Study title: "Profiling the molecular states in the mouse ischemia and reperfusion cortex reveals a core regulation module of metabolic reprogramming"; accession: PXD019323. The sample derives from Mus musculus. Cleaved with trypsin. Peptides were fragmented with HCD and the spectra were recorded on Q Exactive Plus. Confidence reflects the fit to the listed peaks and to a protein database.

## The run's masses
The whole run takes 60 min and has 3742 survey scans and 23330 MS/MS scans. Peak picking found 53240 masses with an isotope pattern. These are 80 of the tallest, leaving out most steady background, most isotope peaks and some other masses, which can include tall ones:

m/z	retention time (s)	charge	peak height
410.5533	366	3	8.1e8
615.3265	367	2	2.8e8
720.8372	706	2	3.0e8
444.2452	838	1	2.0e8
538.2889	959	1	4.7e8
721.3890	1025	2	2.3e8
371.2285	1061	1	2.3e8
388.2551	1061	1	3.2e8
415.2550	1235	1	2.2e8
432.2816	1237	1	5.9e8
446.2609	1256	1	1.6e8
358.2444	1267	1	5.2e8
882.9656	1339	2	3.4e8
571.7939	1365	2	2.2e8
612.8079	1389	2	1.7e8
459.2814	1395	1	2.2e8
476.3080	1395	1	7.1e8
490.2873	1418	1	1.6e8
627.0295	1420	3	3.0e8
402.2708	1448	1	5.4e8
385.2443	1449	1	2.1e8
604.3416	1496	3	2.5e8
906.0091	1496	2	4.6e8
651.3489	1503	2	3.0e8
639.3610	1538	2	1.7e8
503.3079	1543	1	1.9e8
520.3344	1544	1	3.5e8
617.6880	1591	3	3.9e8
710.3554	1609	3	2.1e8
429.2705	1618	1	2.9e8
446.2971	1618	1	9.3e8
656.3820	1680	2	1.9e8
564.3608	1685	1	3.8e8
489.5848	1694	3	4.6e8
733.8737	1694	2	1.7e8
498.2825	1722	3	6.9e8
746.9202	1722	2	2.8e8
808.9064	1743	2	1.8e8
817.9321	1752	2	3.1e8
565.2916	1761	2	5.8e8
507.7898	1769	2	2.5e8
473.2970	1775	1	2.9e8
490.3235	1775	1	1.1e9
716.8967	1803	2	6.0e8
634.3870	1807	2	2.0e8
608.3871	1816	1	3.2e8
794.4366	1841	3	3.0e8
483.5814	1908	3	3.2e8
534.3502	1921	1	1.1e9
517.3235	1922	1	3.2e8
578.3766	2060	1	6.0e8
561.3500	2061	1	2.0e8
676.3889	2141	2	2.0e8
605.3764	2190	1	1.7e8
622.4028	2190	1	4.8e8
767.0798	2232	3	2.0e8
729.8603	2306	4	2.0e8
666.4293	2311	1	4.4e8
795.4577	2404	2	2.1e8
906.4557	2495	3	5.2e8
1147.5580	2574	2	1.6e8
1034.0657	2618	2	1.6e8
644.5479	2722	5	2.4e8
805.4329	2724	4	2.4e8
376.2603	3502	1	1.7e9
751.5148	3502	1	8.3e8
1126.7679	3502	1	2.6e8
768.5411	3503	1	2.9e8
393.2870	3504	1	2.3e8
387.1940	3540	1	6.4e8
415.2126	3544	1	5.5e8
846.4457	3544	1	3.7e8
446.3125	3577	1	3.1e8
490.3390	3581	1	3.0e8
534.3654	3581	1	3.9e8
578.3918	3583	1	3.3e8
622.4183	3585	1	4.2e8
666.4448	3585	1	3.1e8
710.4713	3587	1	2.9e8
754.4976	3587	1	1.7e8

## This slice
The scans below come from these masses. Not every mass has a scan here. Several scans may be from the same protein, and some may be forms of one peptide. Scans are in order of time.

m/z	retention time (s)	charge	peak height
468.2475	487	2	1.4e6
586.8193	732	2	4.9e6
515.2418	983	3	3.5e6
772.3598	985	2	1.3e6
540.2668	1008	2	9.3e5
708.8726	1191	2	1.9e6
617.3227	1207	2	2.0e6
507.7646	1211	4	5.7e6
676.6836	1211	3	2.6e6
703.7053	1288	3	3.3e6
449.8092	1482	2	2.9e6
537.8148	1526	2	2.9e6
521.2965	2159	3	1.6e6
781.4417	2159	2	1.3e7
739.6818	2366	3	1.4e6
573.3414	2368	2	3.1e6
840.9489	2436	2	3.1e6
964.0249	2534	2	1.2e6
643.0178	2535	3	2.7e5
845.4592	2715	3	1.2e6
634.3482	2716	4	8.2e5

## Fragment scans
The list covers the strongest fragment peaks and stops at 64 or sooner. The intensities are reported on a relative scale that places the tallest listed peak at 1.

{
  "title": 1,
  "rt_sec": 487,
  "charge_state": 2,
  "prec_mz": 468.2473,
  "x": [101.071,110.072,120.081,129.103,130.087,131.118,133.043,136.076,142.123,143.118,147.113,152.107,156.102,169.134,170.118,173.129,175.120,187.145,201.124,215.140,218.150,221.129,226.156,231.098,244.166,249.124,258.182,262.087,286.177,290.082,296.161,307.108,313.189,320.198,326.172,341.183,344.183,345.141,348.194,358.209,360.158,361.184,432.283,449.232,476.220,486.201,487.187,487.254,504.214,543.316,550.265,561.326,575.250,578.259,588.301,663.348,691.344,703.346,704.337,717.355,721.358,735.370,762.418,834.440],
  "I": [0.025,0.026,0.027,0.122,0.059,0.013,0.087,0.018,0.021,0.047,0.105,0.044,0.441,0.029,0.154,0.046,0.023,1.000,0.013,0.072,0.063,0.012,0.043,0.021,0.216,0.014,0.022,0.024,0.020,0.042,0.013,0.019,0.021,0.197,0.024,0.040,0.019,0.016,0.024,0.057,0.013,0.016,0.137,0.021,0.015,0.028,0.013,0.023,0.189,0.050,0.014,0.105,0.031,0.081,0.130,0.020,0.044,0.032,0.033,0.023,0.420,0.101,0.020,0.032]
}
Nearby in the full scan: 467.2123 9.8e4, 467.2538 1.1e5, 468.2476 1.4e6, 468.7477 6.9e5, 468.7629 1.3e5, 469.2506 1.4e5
Likeliest peptide: TLC[Carbamidomethyl]EK[hydroxyisobutyryl]AK - fairly high, 90%
Fragment matches:
y1-H2O 129.103
y1-NH3 130.087
C(cam) immonium 133.043
y1 147.113
a2 187.145
y2-NH3 201.124
b2 215.140
y2 218.150
int K[hydroxyisobutyryl]A-CO 258.182
int C[Carbamidomethyl]E-CO 262.087
int K[hydroxyisobutyryl]A 286.177
int C[Carbamidomethyl]E 290.082
int EK[hydroxyisobutyryl]-H2O 326.172
int EK[hydroxyisobutyryl] 344.183
y5 2+ 361.184
y3 432.283
a4 476.220
b4-H2O 486.201
b4 504.214
y4-H2O 543.316
y4 561.326
int C[Carbamidomethyl]EK[hydroxyisobutyryl]A 575.250
y5-H2O 703.346
y5-NH3 704.337
y5 721.358
y6 834.440

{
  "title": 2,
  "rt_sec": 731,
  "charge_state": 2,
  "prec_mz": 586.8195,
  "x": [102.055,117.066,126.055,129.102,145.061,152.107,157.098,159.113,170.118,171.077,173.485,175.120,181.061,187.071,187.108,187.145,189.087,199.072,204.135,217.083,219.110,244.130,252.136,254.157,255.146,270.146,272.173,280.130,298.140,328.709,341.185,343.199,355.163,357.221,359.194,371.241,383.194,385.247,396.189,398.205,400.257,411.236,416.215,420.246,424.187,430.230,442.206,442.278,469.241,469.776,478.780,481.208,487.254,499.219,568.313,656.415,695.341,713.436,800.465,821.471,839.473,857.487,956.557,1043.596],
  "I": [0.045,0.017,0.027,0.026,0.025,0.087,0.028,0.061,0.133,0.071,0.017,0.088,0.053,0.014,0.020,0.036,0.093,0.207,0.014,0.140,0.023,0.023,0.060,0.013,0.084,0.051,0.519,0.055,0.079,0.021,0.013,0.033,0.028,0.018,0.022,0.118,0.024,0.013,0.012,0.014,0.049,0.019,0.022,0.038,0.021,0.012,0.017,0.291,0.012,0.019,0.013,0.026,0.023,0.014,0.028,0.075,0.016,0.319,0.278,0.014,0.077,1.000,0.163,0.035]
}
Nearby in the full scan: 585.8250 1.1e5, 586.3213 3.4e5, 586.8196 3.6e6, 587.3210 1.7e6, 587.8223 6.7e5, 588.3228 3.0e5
Likeliest peptide: ESVGSGK[hydroxyisobutyryl]AVPR - fairly high, 90%
Fragment matches:
a1 102.055
int GS-CO 117.066
int VG-CO 129.102
int GS 145.061
int VG 157.098
int SV-CO 159.113
y1 175.120
int SV 187.108
a2 189.087
b2-H2O 199.072
b2 217.083
int SVG 244.130
y2-NH3 255.146
y2 272.173
b3-H2O 298.140
y5 2+ 328.709
int SGK[hydroxyisobutyryl]-H2O 341.185
int GK[hydroxyisobutyryl]A 343.199
b4-H2O 355.163
y6 2+ 357.221
int SGK[hydroxyisobutyryl] 359.194
y3 371.241
int K[hydroxyisobutyryl]AV 385.247
int GSGK[hydroxyisobutyryl] 416.215
y8-H2O 2+ 420.246
int SGK[hydroxyisobutyryl]A 430.230
y4 442.278
y9-H2O 2+ 469.776
y9 2+ 478.780
b6-H2O 499.219
y5 656.415
y6 713.436
y7 800.465
y8-H2O 839.473
y8 857.487
y9 956.557
y10 1043.596

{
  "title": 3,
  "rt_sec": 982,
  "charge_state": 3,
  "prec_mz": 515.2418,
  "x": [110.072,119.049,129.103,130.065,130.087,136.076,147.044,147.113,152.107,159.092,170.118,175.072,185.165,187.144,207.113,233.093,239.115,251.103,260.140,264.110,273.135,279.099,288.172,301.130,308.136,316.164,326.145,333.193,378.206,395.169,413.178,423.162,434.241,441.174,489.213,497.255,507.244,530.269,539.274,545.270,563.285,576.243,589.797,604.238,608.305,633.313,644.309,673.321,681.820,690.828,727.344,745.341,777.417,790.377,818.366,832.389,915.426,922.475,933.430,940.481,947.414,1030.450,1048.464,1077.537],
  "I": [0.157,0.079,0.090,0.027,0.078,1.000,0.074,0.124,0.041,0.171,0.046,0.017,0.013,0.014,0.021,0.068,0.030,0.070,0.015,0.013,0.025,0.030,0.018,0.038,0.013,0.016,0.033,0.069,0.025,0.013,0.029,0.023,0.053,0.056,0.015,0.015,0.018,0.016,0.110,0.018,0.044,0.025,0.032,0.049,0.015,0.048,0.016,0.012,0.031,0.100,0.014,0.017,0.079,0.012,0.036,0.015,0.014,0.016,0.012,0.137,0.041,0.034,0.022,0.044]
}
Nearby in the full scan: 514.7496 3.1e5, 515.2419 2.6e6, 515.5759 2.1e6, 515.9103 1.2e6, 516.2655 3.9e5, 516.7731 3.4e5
Likeliest peptide: YDSTHYK[hydroxyisobutyryl]ETWK - fairly high, 90%
Fragment matches:
H immonium 110.072
y1-H2O 129.103
y1-NH3 130.087
Y immonium 136.076
y1 147.113
W immonium 159.092
int TH 239.115
a2 251.103
int HY-CO 273.135
b2 279.099
int HY 301.130
int STH-H2O 308.136
y2-NH3 316.164
int STH 326.145
y2 333.193
int YK[hydroxyisobutyryl] 378.206
y3 434.241
int DSTH 441.174
int STHY 489.213
int YK[hydroxyisobutyryl]E 507.244
y7-H2O 2+ 530.269
y7 2+ 539.274
y4-H2O 545.270
y4 563.285
a5 576.243
y8 2+ 589.797
b5 604.238
y9 2+ 633.313
int HYK[hydroxyisobutyryl]E 644.309
y10-H2O 2+ 681.820
y10 2+ 690.828
y5 777.417
y6-H2O 922.475
y6 940.481
y7 1077.537

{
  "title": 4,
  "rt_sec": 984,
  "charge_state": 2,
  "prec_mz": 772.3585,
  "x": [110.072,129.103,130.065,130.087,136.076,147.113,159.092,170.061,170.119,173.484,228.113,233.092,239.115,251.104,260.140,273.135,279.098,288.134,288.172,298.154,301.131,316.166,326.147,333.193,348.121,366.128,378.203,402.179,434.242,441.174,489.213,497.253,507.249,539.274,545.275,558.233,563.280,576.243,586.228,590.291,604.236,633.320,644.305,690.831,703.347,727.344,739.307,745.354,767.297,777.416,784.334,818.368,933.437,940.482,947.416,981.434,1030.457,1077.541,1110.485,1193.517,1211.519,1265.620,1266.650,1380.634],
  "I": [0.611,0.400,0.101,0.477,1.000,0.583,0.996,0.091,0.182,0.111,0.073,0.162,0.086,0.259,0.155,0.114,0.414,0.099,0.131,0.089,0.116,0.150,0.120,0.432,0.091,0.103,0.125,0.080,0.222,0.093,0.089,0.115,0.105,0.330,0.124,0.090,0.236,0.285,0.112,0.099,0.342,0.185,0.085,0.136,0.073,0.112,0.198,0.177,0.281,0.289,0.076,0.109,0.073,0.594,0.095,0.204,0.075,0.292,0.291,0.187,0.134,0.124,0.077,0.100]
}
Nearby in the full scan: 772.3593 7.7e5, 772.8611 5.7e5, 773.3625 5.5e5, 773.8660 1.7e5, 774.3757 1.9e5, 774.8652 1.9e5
The same neutral mass as scan 3, in a different charge state and at about the same time. Recurring here: that scan's y3, y4, y5, y6, y7, y7 2+, y9 2+ and y10 2+.
Likeliest peptide: YDSTHYK[hydroxyisobutyryl]ETWK - fairly high, 90%
Fragment matches:
H immonium 110.072
y1-H2O 129.103
y1-NH3 130.087
Y immonium 136.076
y1 147.113
W immonium 159.092
int TH 239.115
a2 251.104
int TW-CO 260.140
int HY-CO 273.135
b2 279.098
int TW 288.134
int HY 301.131
y2-NH3 316.166
int STH 326.147
y2 333.193
b3-H2O 348.121
b3 366.128
int YK[hydroxyisobutyryl] 378.203
int THY 402.179
y3 434.242
int DSTH 441.174
int STHY 489.213
int YK[hydroxyisobutyryl]E 507.249
y7 2+ 539.274
y4-H2O 545.275
y4 563.280
a5 576.243
b5-H2O 586.228
b5 604.236
y9 2+ 633.320
int HYK[hydroxyisobutyryl]E 644.305
y10 2+ 690.831
a6 739.307
b6 767.297
y5 777.416
y6 940.482
b7 981.434
y7 1077.541
b8 1110.485
b9-H2O 1193.517
b9 1211.519
y9 1265.620
y10 1380.634

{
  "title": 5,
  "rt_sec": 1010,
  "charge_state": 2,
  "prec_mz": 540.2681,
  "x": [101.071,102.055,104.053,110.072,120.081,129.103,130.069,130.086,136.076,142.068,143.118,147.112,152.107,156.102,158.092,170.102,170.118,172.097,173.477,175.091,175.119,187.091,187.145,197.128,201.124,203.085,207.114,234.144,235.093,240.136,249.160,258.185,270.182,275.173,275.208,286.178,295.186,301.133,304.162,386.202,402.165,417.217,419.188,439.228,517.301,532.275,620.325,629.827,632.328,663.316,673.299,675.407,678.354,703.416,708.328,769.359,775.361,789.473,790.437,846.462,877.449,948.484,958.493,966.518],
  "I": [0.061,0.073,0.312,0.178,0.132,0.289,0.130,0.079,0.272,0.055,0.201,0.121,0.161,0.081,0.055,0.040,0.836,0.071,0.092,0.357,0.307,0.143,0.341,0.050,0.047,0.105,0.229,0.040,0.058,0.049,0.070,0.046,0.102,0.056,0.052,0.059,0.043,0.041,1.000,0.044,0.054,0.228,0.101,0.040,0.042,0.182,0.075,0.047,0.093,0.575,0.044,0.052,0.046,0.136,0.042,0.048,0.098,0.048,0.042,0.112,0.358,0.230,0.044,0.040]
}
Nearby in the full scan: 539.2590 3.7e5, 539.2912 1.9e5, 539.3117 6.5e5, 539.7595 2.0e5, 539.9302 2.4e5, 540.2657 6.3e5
Likeliest peptide: MAK[hydroxyisobutyryl]MIDER - fairly high, 90%
Fragment matches:
E immonium 102.055
M immonium 104.053
y1-NH3 158.092
a2 175.091
y1 175.119
b2 203.085
int AK[hydroxyisobutyryl] 286.178
y2 304.162
y3-NH3 402.165
b3 417.217
y3 419.188
y6 2+ 439.228
y4 532.275
y5 663.316
y6 877.449
y7 948.484

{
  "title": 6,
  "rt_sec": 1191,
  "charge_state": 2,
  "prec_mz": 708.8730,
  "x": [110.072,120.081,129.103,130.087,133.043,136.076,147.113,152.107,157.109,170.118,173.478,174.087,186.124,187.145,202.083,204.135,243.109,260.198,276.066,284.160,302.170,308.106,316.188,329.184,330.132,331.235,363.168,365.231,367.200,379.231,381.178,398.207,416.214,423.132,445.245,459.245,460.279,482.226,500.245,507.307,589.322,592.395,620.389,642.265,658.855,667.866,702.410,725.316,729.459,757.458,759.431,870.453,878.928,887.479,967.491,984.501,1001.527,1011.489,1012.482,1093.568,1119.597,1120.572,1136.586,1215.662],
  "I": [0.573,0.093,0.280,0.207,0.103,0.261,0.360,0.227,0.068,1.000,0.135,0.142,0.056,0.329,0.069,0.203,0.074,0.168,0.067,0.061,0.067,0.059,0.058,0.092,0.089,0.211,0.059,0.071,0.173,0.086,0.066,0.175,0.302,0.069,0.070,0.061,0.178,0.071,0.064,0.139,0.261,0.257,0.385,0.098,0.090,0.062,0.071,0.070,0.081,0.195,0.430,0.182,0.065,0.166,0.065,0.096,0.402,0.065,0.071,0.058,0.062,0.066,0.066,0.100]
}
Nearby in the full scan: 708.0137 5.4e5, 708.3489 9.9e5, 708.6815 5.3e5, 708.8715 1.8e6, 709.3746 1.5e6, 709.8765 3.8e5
Likeliest peptide: NSK[hydroxyisobutyryl]NQGIEEALK - fairly high, 90%
Fragment matches:
y1-H2O 129.103
y1-NH3 130.087
y1 147.113
a2 174.087
b2 202.083
y2 260.198
int EEA 330.132
y3 331.235
b3-H2O 398.207
b3 416.214
y4 460.279
y5 589.322
y6 702.410
y7 759.431
y8-NH3 870.453
y8 887.479
y9-NH3 984.501
y9 1001.527
y10 1215.662

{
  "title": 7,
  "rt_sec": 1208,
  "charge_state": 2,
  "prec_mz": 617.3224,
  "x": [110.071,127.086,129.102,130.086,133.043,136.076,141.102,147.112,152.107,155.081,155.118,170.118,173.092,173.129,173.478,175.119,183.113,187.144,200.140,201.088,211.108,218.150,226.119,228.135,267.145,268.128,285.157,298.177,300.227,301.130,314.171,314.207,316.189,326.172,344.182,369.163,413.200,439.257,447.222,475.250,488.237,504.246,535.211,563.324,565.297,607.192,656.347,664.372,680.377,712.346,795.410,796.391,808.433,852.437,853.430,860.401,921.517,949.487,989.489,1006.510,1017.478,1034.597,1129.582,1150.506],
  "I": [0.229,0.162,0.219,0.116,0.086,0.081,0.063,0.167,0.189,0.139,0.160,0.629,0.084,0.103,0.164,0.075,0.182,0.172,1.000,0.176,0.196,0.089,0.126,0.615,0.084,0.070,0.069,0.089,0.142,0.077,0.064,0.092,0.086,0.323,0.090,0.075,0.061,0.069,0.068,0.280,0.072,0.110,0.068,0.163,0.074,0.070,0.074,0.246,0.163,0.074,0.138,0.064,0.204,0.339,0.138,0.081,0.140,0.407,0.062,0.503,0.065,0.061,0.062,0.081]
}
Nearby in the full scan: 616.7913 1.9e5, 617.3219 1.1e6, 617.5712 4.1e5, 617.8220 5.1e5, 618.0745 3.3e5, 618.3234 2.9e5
Likeliest peptide: NLGPGMTK[hydroxyisobutyryl]MAK - fairly high, 90%
Fragment matches:
int GP-CO 127.086
y1-H2O 129.102
y1-NH3 130.086
y1 147.112
int GP 155.081
a2 200.140
b2-NH3 211.108
y2 218.150
b2 228.135
b3-H2O 267.145
b3-NH3 268.128
b3 285.157
int TK[hydroxyisobutyryl]-H2O 298.177
int TK[hydroxyisobutyryl] 316.189
y8 2+ 475.250
y4 563.324
y5 664.372
y6 795.410
y7 852.437
y8 949.487
y9-NH3 989.489
y9 1006.510

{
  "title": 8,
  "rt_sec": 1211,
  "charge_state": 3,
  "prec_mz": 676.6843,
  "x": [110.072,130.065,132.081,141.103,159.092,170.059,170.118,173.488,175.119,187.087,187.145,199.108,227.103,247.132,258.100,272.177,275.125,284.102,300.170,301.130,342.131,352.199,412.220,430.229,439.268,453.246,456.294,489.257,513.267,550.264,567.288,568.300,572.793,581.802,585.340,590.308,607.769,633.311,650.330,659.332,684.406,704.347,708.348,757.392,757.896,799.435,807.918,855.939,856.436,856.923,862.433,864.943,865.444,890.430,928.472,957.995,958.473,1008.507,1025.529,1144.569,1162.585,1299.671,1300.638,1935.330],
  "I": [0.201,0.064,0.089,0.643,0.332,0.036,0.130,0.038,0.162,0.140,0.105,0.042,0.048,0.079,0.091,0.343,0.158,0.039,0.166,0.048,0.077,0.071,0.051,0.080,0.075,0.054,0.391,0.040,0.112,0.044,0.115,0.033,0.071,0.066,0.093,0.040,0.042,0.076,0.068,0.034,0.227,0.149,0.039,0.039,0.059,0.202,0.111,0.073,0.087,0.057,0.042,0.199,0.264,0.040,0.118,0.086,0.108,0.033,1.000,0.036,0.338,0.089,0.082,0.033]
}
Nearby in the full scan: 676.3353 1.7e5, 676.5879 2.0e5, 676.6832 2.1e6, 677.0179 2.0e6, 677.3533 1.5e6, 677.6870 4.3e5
Likeliest peptide: LWNTK[hydroxyisobutyryl]HHPEDVEPALR - fairly high, 90%
Fragment matches:
H immonium 110.072
W immonium 159.092
y1 175.119
int PE-CO 199.108
int PE 227.103
int HH-CO 247.132
a2 272.177
int HH 275.125
b2 300.170
int WN 301.130
int PED 342.131
int K[hydroxyisobutyryl]H 352.199
int NTK[hydroxyisobutyryl]-H2O 412.220
int NTK[hydroxyisobutyryl] 430.229
y4-NH3 439.268
int TK[hydroxyisobutyryl]H 453.246
y4 456.294
int K[hydroxyisobutyryl]HH 489.257
y9 2+ 513.267
int NTK[hydroxyisobutyryl]H 567.288
y5-NH3 568.300
y10-H2O 2+ 572.793
y10 2+ 581.802
y5 585.340
int TK[hydroxyisobutyryl]HH 590.308
y11 2+ 650.330
y6 684.406
y12 2+ 757.392
y12 2+ 13C 757.896
y7 799.435
y13 2+ 807.918
y14-H2O 2+ 855.939
y14-NH3 2+ 856.436
y14 2+ 864.943
y14 2+ 13C 865.444
y8 928.472
y15 2+ 957.995
y9-NH3 1008.507
y9 1025.529
y10-H2O 1144.569
y10 1162.585

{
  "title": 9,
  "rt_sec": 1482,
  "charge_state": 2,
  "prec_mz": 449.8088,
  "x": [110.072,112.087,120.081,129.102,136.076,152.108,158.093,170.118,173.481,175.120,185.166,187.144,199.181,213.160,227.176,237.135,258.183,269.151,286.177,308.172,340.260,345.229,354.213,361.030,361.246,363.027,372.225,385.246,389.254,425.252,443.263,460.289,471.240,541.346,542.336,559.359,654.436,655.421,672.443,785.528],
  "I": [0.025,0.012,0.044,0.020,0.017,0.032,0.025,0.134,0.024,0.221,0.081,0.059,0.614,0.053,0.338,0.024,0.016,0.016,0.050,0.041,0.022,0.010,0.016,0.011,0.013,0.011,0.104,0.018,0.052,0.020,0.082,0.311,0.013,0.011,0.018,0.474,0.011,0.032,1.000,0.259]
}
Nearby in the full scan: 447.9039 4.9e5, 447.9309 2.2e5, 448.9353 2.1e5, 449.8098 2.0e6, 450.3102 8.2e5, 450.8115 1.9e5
Likeliest peptide: ILLVAK[hydroxyisobutyryl]R - fairly high, 90%
Fragment matches:
R-NH3 immonium 112.087
y1-NH3 158.093
y1 175.120
int LV-CO 185.166
a2 199.181
int LV 213.160
b2 227.176
int AK[hydroxyisobutyryl]-CO 258.183
int AK[hydroxyisobutyryl] 286.177
b3 340.260
y2-NH3 372.225
int VAK[hydroxyisobutyryl] 385.246
y2 389.254
y3-NH3 443.263
y3 460.289
y4-H2O 541.346
y4-NH3 542.336
y4 559.359
y5-NH3 655.421
y5 672.443
y6 785.528

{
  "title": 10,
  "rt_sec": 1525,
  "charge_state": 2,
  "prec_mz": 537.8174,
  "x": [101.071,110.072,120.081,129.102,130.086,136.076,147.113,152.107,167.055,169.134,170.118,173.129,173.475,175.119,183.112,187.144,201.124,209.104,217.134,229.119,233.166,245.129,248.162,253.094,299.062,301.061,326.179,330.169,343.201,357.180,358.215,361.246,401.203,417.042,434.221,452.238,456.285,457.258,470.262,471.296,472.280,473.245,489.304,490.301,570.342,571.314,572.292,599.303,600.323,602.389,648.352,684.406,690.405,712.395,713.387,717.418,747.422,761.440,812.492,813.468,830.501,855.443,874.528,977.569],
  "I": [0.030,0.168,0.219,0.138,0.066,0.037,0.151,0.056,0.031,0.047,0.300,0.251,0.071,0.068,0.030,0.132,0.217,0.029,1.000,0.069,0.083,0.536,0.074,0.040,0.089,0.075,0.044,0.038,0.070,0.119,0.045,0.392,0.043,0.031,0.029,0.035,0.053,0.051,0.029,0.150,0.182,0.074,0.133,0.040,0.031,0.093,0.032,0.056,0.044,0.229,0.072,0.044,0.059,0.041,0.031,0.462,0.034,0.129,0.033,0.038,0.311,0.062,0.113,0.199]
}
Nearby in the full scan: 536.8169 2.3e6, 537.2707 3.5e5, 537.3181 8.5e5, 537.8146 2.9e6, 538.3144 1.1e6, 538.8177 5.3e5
Likeliest peptide: PFLDIQK[hydroxyisobutyryl]K - fairly high, 90%
Fragment matches:
Q immonium 101.071
F immonium 120.081
y1-H2O 129.102
y1-NH3 130.086
y1 147.113
int LD-CO 201.124
a2 217.134
int LD 229.119
b2 245.129
int QK[hydroxyisobutyryl] 343.201
int DIQ 357.180
b3 358.215
y2 361.246
int IQK[hydroxyisobutyryl] 456.285
int LDIQ 470.262
y3-H2O 471.296
y3-NH3 472.280
b4 473.245
y3 489.304
int DIQK[hydroxyisobutyryl] 571.314
y4 602.389
y5 717.418
y6-H2O 812.492
y6-NH3 813.468
y6 830.501
y7 977.569

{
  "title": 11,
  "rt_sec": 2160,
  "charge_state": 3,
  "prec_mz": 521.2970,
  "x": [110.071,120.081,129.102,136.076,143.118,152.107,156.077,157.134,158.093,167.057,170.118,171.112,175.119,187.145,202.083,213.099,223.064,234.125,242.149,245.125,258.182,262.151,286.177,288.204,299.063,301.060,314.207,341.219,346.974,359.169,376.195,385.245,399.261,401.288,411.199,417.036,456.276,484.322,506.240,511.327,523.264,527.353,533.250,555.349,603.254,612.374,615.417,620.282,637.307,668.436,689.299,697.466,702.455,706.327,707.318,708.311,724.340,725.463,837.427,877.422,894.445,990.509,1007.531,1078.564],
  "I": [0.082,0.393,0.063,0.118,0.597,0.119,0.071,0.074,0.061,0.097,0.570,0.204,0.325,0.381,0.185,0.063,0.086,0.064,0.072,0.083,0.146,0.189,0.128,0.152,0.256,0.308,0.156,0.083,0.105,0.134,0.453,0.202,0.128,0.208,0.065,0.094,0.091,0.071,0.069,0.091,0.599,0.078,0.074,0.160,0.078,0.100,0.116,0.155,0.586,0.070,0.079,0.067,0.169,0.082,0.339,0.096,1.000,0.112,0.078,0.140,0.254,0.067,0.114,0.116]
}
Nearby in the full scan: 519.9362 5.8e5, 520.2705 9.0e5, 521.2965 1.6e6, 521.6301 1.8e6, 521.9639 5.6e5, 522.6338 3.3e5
Likeliest peptide: GLVK[hydroxyisobutyryl]ALGLSNFNSR - fairly high, 90%
Fragment matches:
F immonium 120.081
a2 143.118
y1-NH3 158.093
b2 171.112
y1 175.119
int SN 202.083
int ALG 242.149
y2-NH3 245.125
int K[hydroxyisobutyryl]A-CO 258.182
y2 262.151
int K[hydroxyisobutyryl]A 286.177
int VK[hydroxyisobutyryl] 314.207
y3-NH3 359.169
y3 376.195
int VK[hydroxyisobutyryl]A 385.245
int K[hydroxyisobutyryl]AL 399.261
y4-NH3 506.240
y4 523.264
a5 527.353
b5 555.349
y5-NH3 620.282
y5 637.307
b6 668.436
a7 697.466
y6-H2O 706.327
y6-NH3 707.318
y6 724.340
b7 725.463
y7 837.427
y8-NH3 877.422
y8 894.445
y9-NH3 990.509
y9 1007.531
y10 1078.564

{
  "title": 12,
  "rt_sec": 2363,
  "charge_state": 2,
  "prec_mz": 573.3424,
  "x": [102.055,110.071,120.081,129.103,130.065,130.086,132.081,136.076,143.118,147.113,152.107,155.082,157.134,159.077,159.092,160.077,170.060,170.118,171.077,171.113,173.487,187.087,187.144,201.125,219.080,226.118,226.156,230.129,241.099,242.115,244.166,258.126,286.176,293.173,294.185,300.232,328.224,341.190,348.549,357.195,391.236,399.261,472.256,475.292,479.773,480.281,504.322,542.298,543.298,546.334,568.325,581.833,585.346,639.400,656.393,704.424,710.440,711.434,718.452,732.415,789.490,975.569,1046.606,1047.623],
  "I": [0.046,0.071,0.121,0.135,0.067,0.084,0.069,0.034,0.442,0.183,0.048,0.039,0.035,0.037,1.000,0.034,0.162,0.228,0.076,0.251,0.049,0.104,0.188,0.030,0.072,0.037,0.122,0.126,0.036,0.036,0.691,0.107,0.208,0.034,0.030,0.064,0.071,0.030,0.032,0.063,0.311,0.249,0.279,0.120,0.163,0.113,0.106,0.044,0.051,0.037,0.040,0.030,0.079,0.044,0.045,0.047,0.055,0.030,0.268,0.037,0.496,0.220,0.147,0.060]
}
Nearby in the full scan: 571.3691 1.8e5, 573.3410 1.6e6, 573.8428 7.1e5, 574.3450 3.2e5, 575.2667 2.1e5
Likeliest peptide: VAWAK[hydroxyisobutyryl]LFPK - fairly high, 90%
Fragment matches:
F immonium 120.081
y1-H2O 129.103
y1-NH3 130.086
a2 143.118
y1 147.113
W immonium 159.092
b2 171.113
y2-H2O 226.156
int AW-CO 230.129
y2 244.166
int AW 258.126
int AK[hydroxyisobutyryl] 286.176
int K[hydroxyisobutyryl]L-CO 300.232
int K[hydroxyisobutyryl]L 328.224
b3 357.195
y3 391.236
int AK[hydroxyisobutyryl]L 399.261
int WAK[hydroxyisobutyryl] 472.256
int K[hydroxyisobutyryl]LF 475.292
y7-NH3 2+ 479.773
y4 504.322
int AWAK[hydroxyisobutyryl] 543.298
int AK[hydroxyisobutyryl]LF 546.334
y5 718.452
y6 789.490
y7 975.569
y8 1046.606

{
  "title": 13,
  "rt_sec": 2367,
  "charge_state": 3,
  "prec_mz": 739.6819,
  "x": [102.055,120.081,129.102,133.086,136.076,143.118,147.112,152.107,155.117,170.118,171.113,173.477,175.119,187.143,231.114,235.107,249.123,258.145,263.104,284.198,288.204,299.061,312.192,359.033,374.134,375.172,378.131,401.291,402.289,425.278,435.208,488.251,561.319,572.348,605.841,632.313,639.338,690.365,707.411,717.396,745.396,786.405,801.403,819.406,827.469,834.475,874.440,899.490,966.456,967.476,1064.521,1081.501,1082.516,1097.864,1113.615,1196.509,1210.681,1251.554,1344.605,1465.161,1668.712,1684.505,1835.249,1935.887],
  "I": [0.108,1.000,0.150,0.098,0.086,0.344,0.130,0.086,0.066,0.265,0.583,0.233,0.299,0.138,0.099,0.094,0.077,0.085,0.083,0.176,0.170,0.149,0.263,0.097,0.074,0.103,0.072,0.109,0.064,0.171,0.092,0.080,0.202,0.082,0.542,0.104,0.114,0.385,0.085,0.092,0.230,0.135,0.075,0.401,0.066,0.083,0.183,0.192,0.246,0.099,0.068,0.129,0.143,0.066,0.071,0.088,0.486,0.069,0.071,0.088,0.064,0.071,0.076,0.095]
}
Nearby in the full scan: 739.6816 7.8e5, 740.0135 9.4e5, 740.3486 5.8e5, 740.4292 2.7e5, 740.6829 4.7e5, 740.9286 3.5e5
Likeliest peptide: KEC[Carbamidomethyl]K[hydroxyisobutyryl]IEFDDFEEC[Carbamidomethyl]LLR - fairly high, 90%
Fragment matches:
E immonium 102.055
F immonium 120.081
y1 175.119
b2 258.145
y2 288.204
int FDD 378.131
y3 401.291
int C[Carbamidomethyl]K[hydroxyisobutyryl]I 488.251
y4 561.319
b4 632.313
y5 690.365
a5 717.396
b5 745.396
y6-H2O 801.403
y6 819.406
b6 874.440
y7 966.456
y8 1081.501
y9 1196.509
b9 1251.554

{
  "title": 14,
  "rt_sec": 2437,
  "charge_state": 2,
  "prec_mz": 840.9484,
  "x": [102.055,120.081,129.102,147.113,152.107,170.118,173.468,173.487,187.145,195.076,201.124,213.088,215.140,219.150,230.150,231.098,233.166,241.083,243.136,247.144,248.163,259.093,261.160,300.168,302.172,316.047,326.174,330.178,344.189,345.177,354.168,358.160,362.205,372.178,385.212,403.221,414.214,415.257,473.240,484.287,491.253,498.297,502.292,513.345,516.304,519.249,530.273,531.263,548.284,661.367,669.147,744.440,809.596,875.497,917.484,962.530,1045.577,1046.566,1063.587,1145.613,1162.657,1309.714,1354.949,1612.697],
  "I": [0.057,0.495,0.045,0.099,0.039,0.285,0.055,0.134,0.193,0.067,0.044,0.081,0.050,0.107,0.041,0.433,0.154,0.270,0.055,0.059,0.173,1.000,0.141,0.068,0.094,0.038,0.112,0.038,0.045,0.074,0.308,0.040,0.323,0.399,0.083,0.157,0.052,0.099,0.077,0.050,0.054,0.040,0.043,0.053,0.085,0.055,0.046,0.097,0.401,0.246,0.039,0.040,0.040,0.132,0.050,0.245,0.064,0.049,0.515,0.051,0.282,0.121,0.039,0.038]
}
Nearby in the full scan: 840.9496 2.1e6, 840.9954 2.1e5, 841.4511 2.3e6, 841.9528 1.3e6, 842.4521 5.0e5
Likeliest peptide: EELFVTSK[hydroxyisobutyryl]LWNTK - fairly high, 90%
Fragment matches:
a1 102.055
F immonium 120.081
y1-H2O 129.102
y1 147.113
int VT 201.124
int EL-CO 215.140
int FV-CO 219.150
y2-H2O 230.150
a2 231.098
int LF-CO 233.166
b2-H2O 241.083
int EL 243.136
int FV 247.144
y2 248.163
b2 259.093
int LF 261.160
int SK[hydroxyisobutyryl] 302.172
y3-H2O 344.189
y3-NH3 345.177
b3-H2O 354.168
y3 362.205
b3 372.178
int TSK[hydroxyisobutyryl]-H2O 385.212
int TSK[hydroxyisobutyryl] 403.221
int LWN 414.214
int SK[hydroxyisobutyryl]L 415.257
a4 491.253
int VTSK[hydroxyisobutyryl] 502.292
int TSK[hydroxyisobutyryl]L 516.304
b4 519.249
y4-H2O 530.273
y4-NH3 531.263
y4 548.284
y5 661.367
y6 875.497
y7 962.530
y8-H2O 1045.577
y8-NH3 1046.566
y8 1063.587
y9-NH3 1145.613
y9 1162.657
y10 1309.714

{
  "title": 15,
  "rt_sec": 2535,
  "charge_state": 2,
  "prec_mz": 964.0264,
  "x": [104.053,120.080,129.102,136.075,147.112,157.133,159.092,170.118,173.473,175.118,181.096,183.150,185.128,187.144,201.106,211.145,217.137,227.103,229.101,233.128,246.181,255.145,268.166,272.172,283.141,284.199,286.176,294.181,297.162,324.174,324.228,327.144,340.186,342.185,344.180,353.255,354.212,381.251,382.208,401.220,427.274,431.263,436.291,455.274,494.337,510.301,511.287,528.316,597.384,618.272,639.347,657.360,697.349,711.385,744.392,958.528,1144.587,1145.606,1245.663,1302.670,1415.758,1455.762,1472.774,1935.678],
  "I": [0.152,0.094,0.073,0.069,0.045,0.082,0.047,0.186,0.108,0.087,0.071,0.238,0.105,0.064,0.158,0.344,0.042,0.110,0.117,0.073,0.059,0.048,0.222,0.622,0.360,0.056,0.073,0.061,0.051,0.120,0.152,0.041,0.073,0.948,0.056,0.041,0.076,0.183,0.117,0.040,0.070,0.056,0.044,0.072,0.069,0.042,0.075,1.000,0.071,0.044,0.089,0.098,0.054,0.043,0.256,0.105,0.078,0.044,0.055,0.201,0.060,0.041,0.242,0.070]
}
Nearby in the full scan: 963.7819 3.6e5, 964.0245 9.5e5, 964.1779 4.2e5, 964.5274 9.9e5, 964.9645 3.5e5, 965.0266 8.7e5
Likeliest peptide: MPLIGLGTWK[hydroxyisobutyryl]SEPGQVK - fairly high, 90%
Fragment matches:
M immonium 104.053
y1-H2O 129.102
y1 147.112
W immonium 159.092
int PL-CO 183.150
a2 201.106
int PL 211.145
int EP 227.103
b2 229.101
y2 246.181
int PGQ 283.141
int LIG 284.199
b3-H2O 324.174
int PLI 324.228
b3 342.185
int PLIG 381.251
int PGQV 382.208
int WK[hydroxyisobutyryl] 401.220
a4 427.274
y4 431.263
b4 455.274
int PLIGL 494.337
y5-NH3 511.287
y5 528.316
y6-H2O 639.347
y6 657.360
y7 744.392
y8 958.528
y9 1144.587
y10 1245.663
y11 1302.670
y12 1415.758
y13-NH3 1455.762
y13 1472.774

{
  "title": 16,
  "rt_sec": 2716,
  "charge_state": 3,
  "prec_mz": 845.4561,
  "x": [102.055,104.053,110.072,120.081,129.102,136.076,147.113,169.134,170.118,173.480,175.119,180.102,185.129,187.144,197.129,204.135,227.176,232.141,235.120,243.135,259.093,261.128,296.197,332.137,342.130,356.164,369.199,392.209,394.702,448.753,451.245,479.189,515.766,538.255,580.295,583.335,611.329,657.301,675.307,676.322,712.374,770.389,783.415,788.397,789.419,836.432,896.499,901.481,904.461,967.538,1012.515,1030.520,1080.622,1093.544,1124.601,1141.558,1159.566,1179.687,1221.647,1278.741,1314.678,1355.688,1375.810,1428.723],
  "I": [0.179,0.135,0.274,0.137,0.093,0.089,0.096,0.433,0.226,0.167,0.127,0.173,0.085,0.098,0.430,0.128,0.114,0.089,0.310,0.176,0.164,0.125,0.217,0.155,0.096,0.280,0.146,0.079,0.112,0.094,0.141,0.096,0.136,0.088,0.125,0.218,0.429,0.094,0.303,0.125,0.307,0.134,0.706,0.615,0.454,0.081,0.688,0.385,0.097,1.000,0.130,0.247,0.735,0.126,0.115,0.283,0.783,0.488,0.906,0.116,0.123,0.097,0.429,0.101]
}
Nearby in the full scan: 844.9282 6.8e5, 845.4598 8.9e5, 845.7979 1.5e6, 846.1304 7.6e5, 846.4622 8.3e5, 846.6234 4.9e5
Likeliest peptide: HPDEPVLLEEPVVLALAEK[hydroxyisobutyryl]HGR - fairly high, 90%
Fragment matches:
E immonium 102.055
H immonium 110.072
int PV-CO 169.134
y1 175.119
int LA 185.129
int PV 197.129
int LL 227.176
y2 232.141
b2 235.120
int LE 243.135
int EE 259.093
int PVV 296.197
b3-H2O 332.137
int PDE 342.130
y3 369.199
y6 2+ 392.209
b7 2+ 394.702
y7 2+ 448.753
b8 2+ 451.245
b4 479.189
b9 2+ 515.766
int PDEPV 538.255
b10 2+ 580.295
y4 583.335
b6-H2O 657.301
b6 675.307
y5 712.374
b7-H2O 770.389
y6 783.415
b7 788.397
y7 896.499
b8 901.481
y8 967.538
b9-H2O 1012.515
b9 1030.520
y9 1080.622
b10-H2O 1141.558
b10 1159.566
y10 1179.687
y11 1278.741
b12 1355.688
y12 1375.810

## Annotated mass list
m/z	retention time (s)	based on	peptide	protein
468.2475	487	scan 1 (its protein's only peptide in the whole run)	TLC[Carbamidomethyl]EK[hydroxyisobutyryl]AK	Ppp2cb (rests on one peptide)
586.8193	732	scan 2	ESVGSGK[hydroxyisobutyryl]AVPR	Akr1a1
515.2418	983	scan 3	YDSTHYK[hydroxyisobutyryl]ETWK	Akr1a1
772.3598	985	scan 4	YDSTHYK[hydroxyisobutyryl]ETWK	Akr1a1
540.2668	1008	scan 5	MAK[hydroxyisobutyryl]MIDER	Vcl
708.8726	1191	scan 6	NSK[hydroxyisobutyryl]NQGIEEALK	Vcl
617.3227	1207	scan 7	NLGPGMTK[hydroxyisobutyryl]MAK	Vcl
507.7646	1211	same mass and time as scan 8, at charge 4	LWNTK[hydroxyisobutyryl]HHPEDVEPALR	Akr1a1
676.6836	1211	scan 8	LWNTK[hydroxyisobutyryl]HHPEDVEPALR	Akr1a1
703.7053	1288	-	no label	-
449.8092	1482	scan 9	ILLVAK[hydroxyisobutyryl]R	Vcl
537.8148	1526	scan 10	PFLDIQK[hydroxyisobutyryl]K	Ndufs5
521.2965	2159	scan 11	GLVK[hydroxyisobutyryl]ALGLSNFNSR	Akr1a1
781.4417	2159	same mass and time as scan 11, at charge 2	GLVK[hydroxyisobutyryl]ALGLSNFNSR	Akr1a1
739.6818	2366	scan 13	KEC[Carbamidomethyl]K[hydroxyisobutyryl]IEFDDFEEC[Carbamidomethyl]LLR	Ndufs5
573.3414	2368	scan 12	VAWAK[hydroxyisobutyryl]LFPK	Mapk3
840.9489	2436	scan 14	EELFVTSK[hydroxyisobutyryl]LWNTK	Akr1a1
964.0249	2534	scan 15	MPLIGLGTWK[hydroxyisobutyryl]SEPGQVK	Akr1a1
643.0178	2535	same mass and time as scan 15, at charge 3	MPLIGLGTWK[hydroxyisobutyryl]SEPGQVK	Akr1a1
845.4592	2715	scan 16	HPDEPVLLEEPVVLALAEK[hydroxyisobutyryl]HGR	Akr1a1
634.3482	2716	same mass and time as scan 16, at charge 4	HPDEPVLLEEPVVLALAEK[hydroxyisobutyryl]HGR	Akr1a1

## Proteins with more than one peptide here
- Scans 2, 3, 4, 8, 11, 14, 15 and 16: 7 peptides of Aldo-keto reductase family 1 member A1 (Akr1a1, Q9JII6). These scans cover residues 14-30, 62-96, 135-145, 154-167 and 222-243 of its 325 residues.
- Scans 5, 6, 7 and 9: 4 peptides of Vinculin (Vcl, Q64727). These scans cover residues 163-178, 217-228 and 763-769 of its 1066 residues.
- Scans 10 and 13: 2 peptides of NADH dehydrogenase [ubiquinone] iron-sulfur protein 5 (Ndufs5, Q99LY9). These scans cover residues 2-9 and 54-69 of its 106 residues.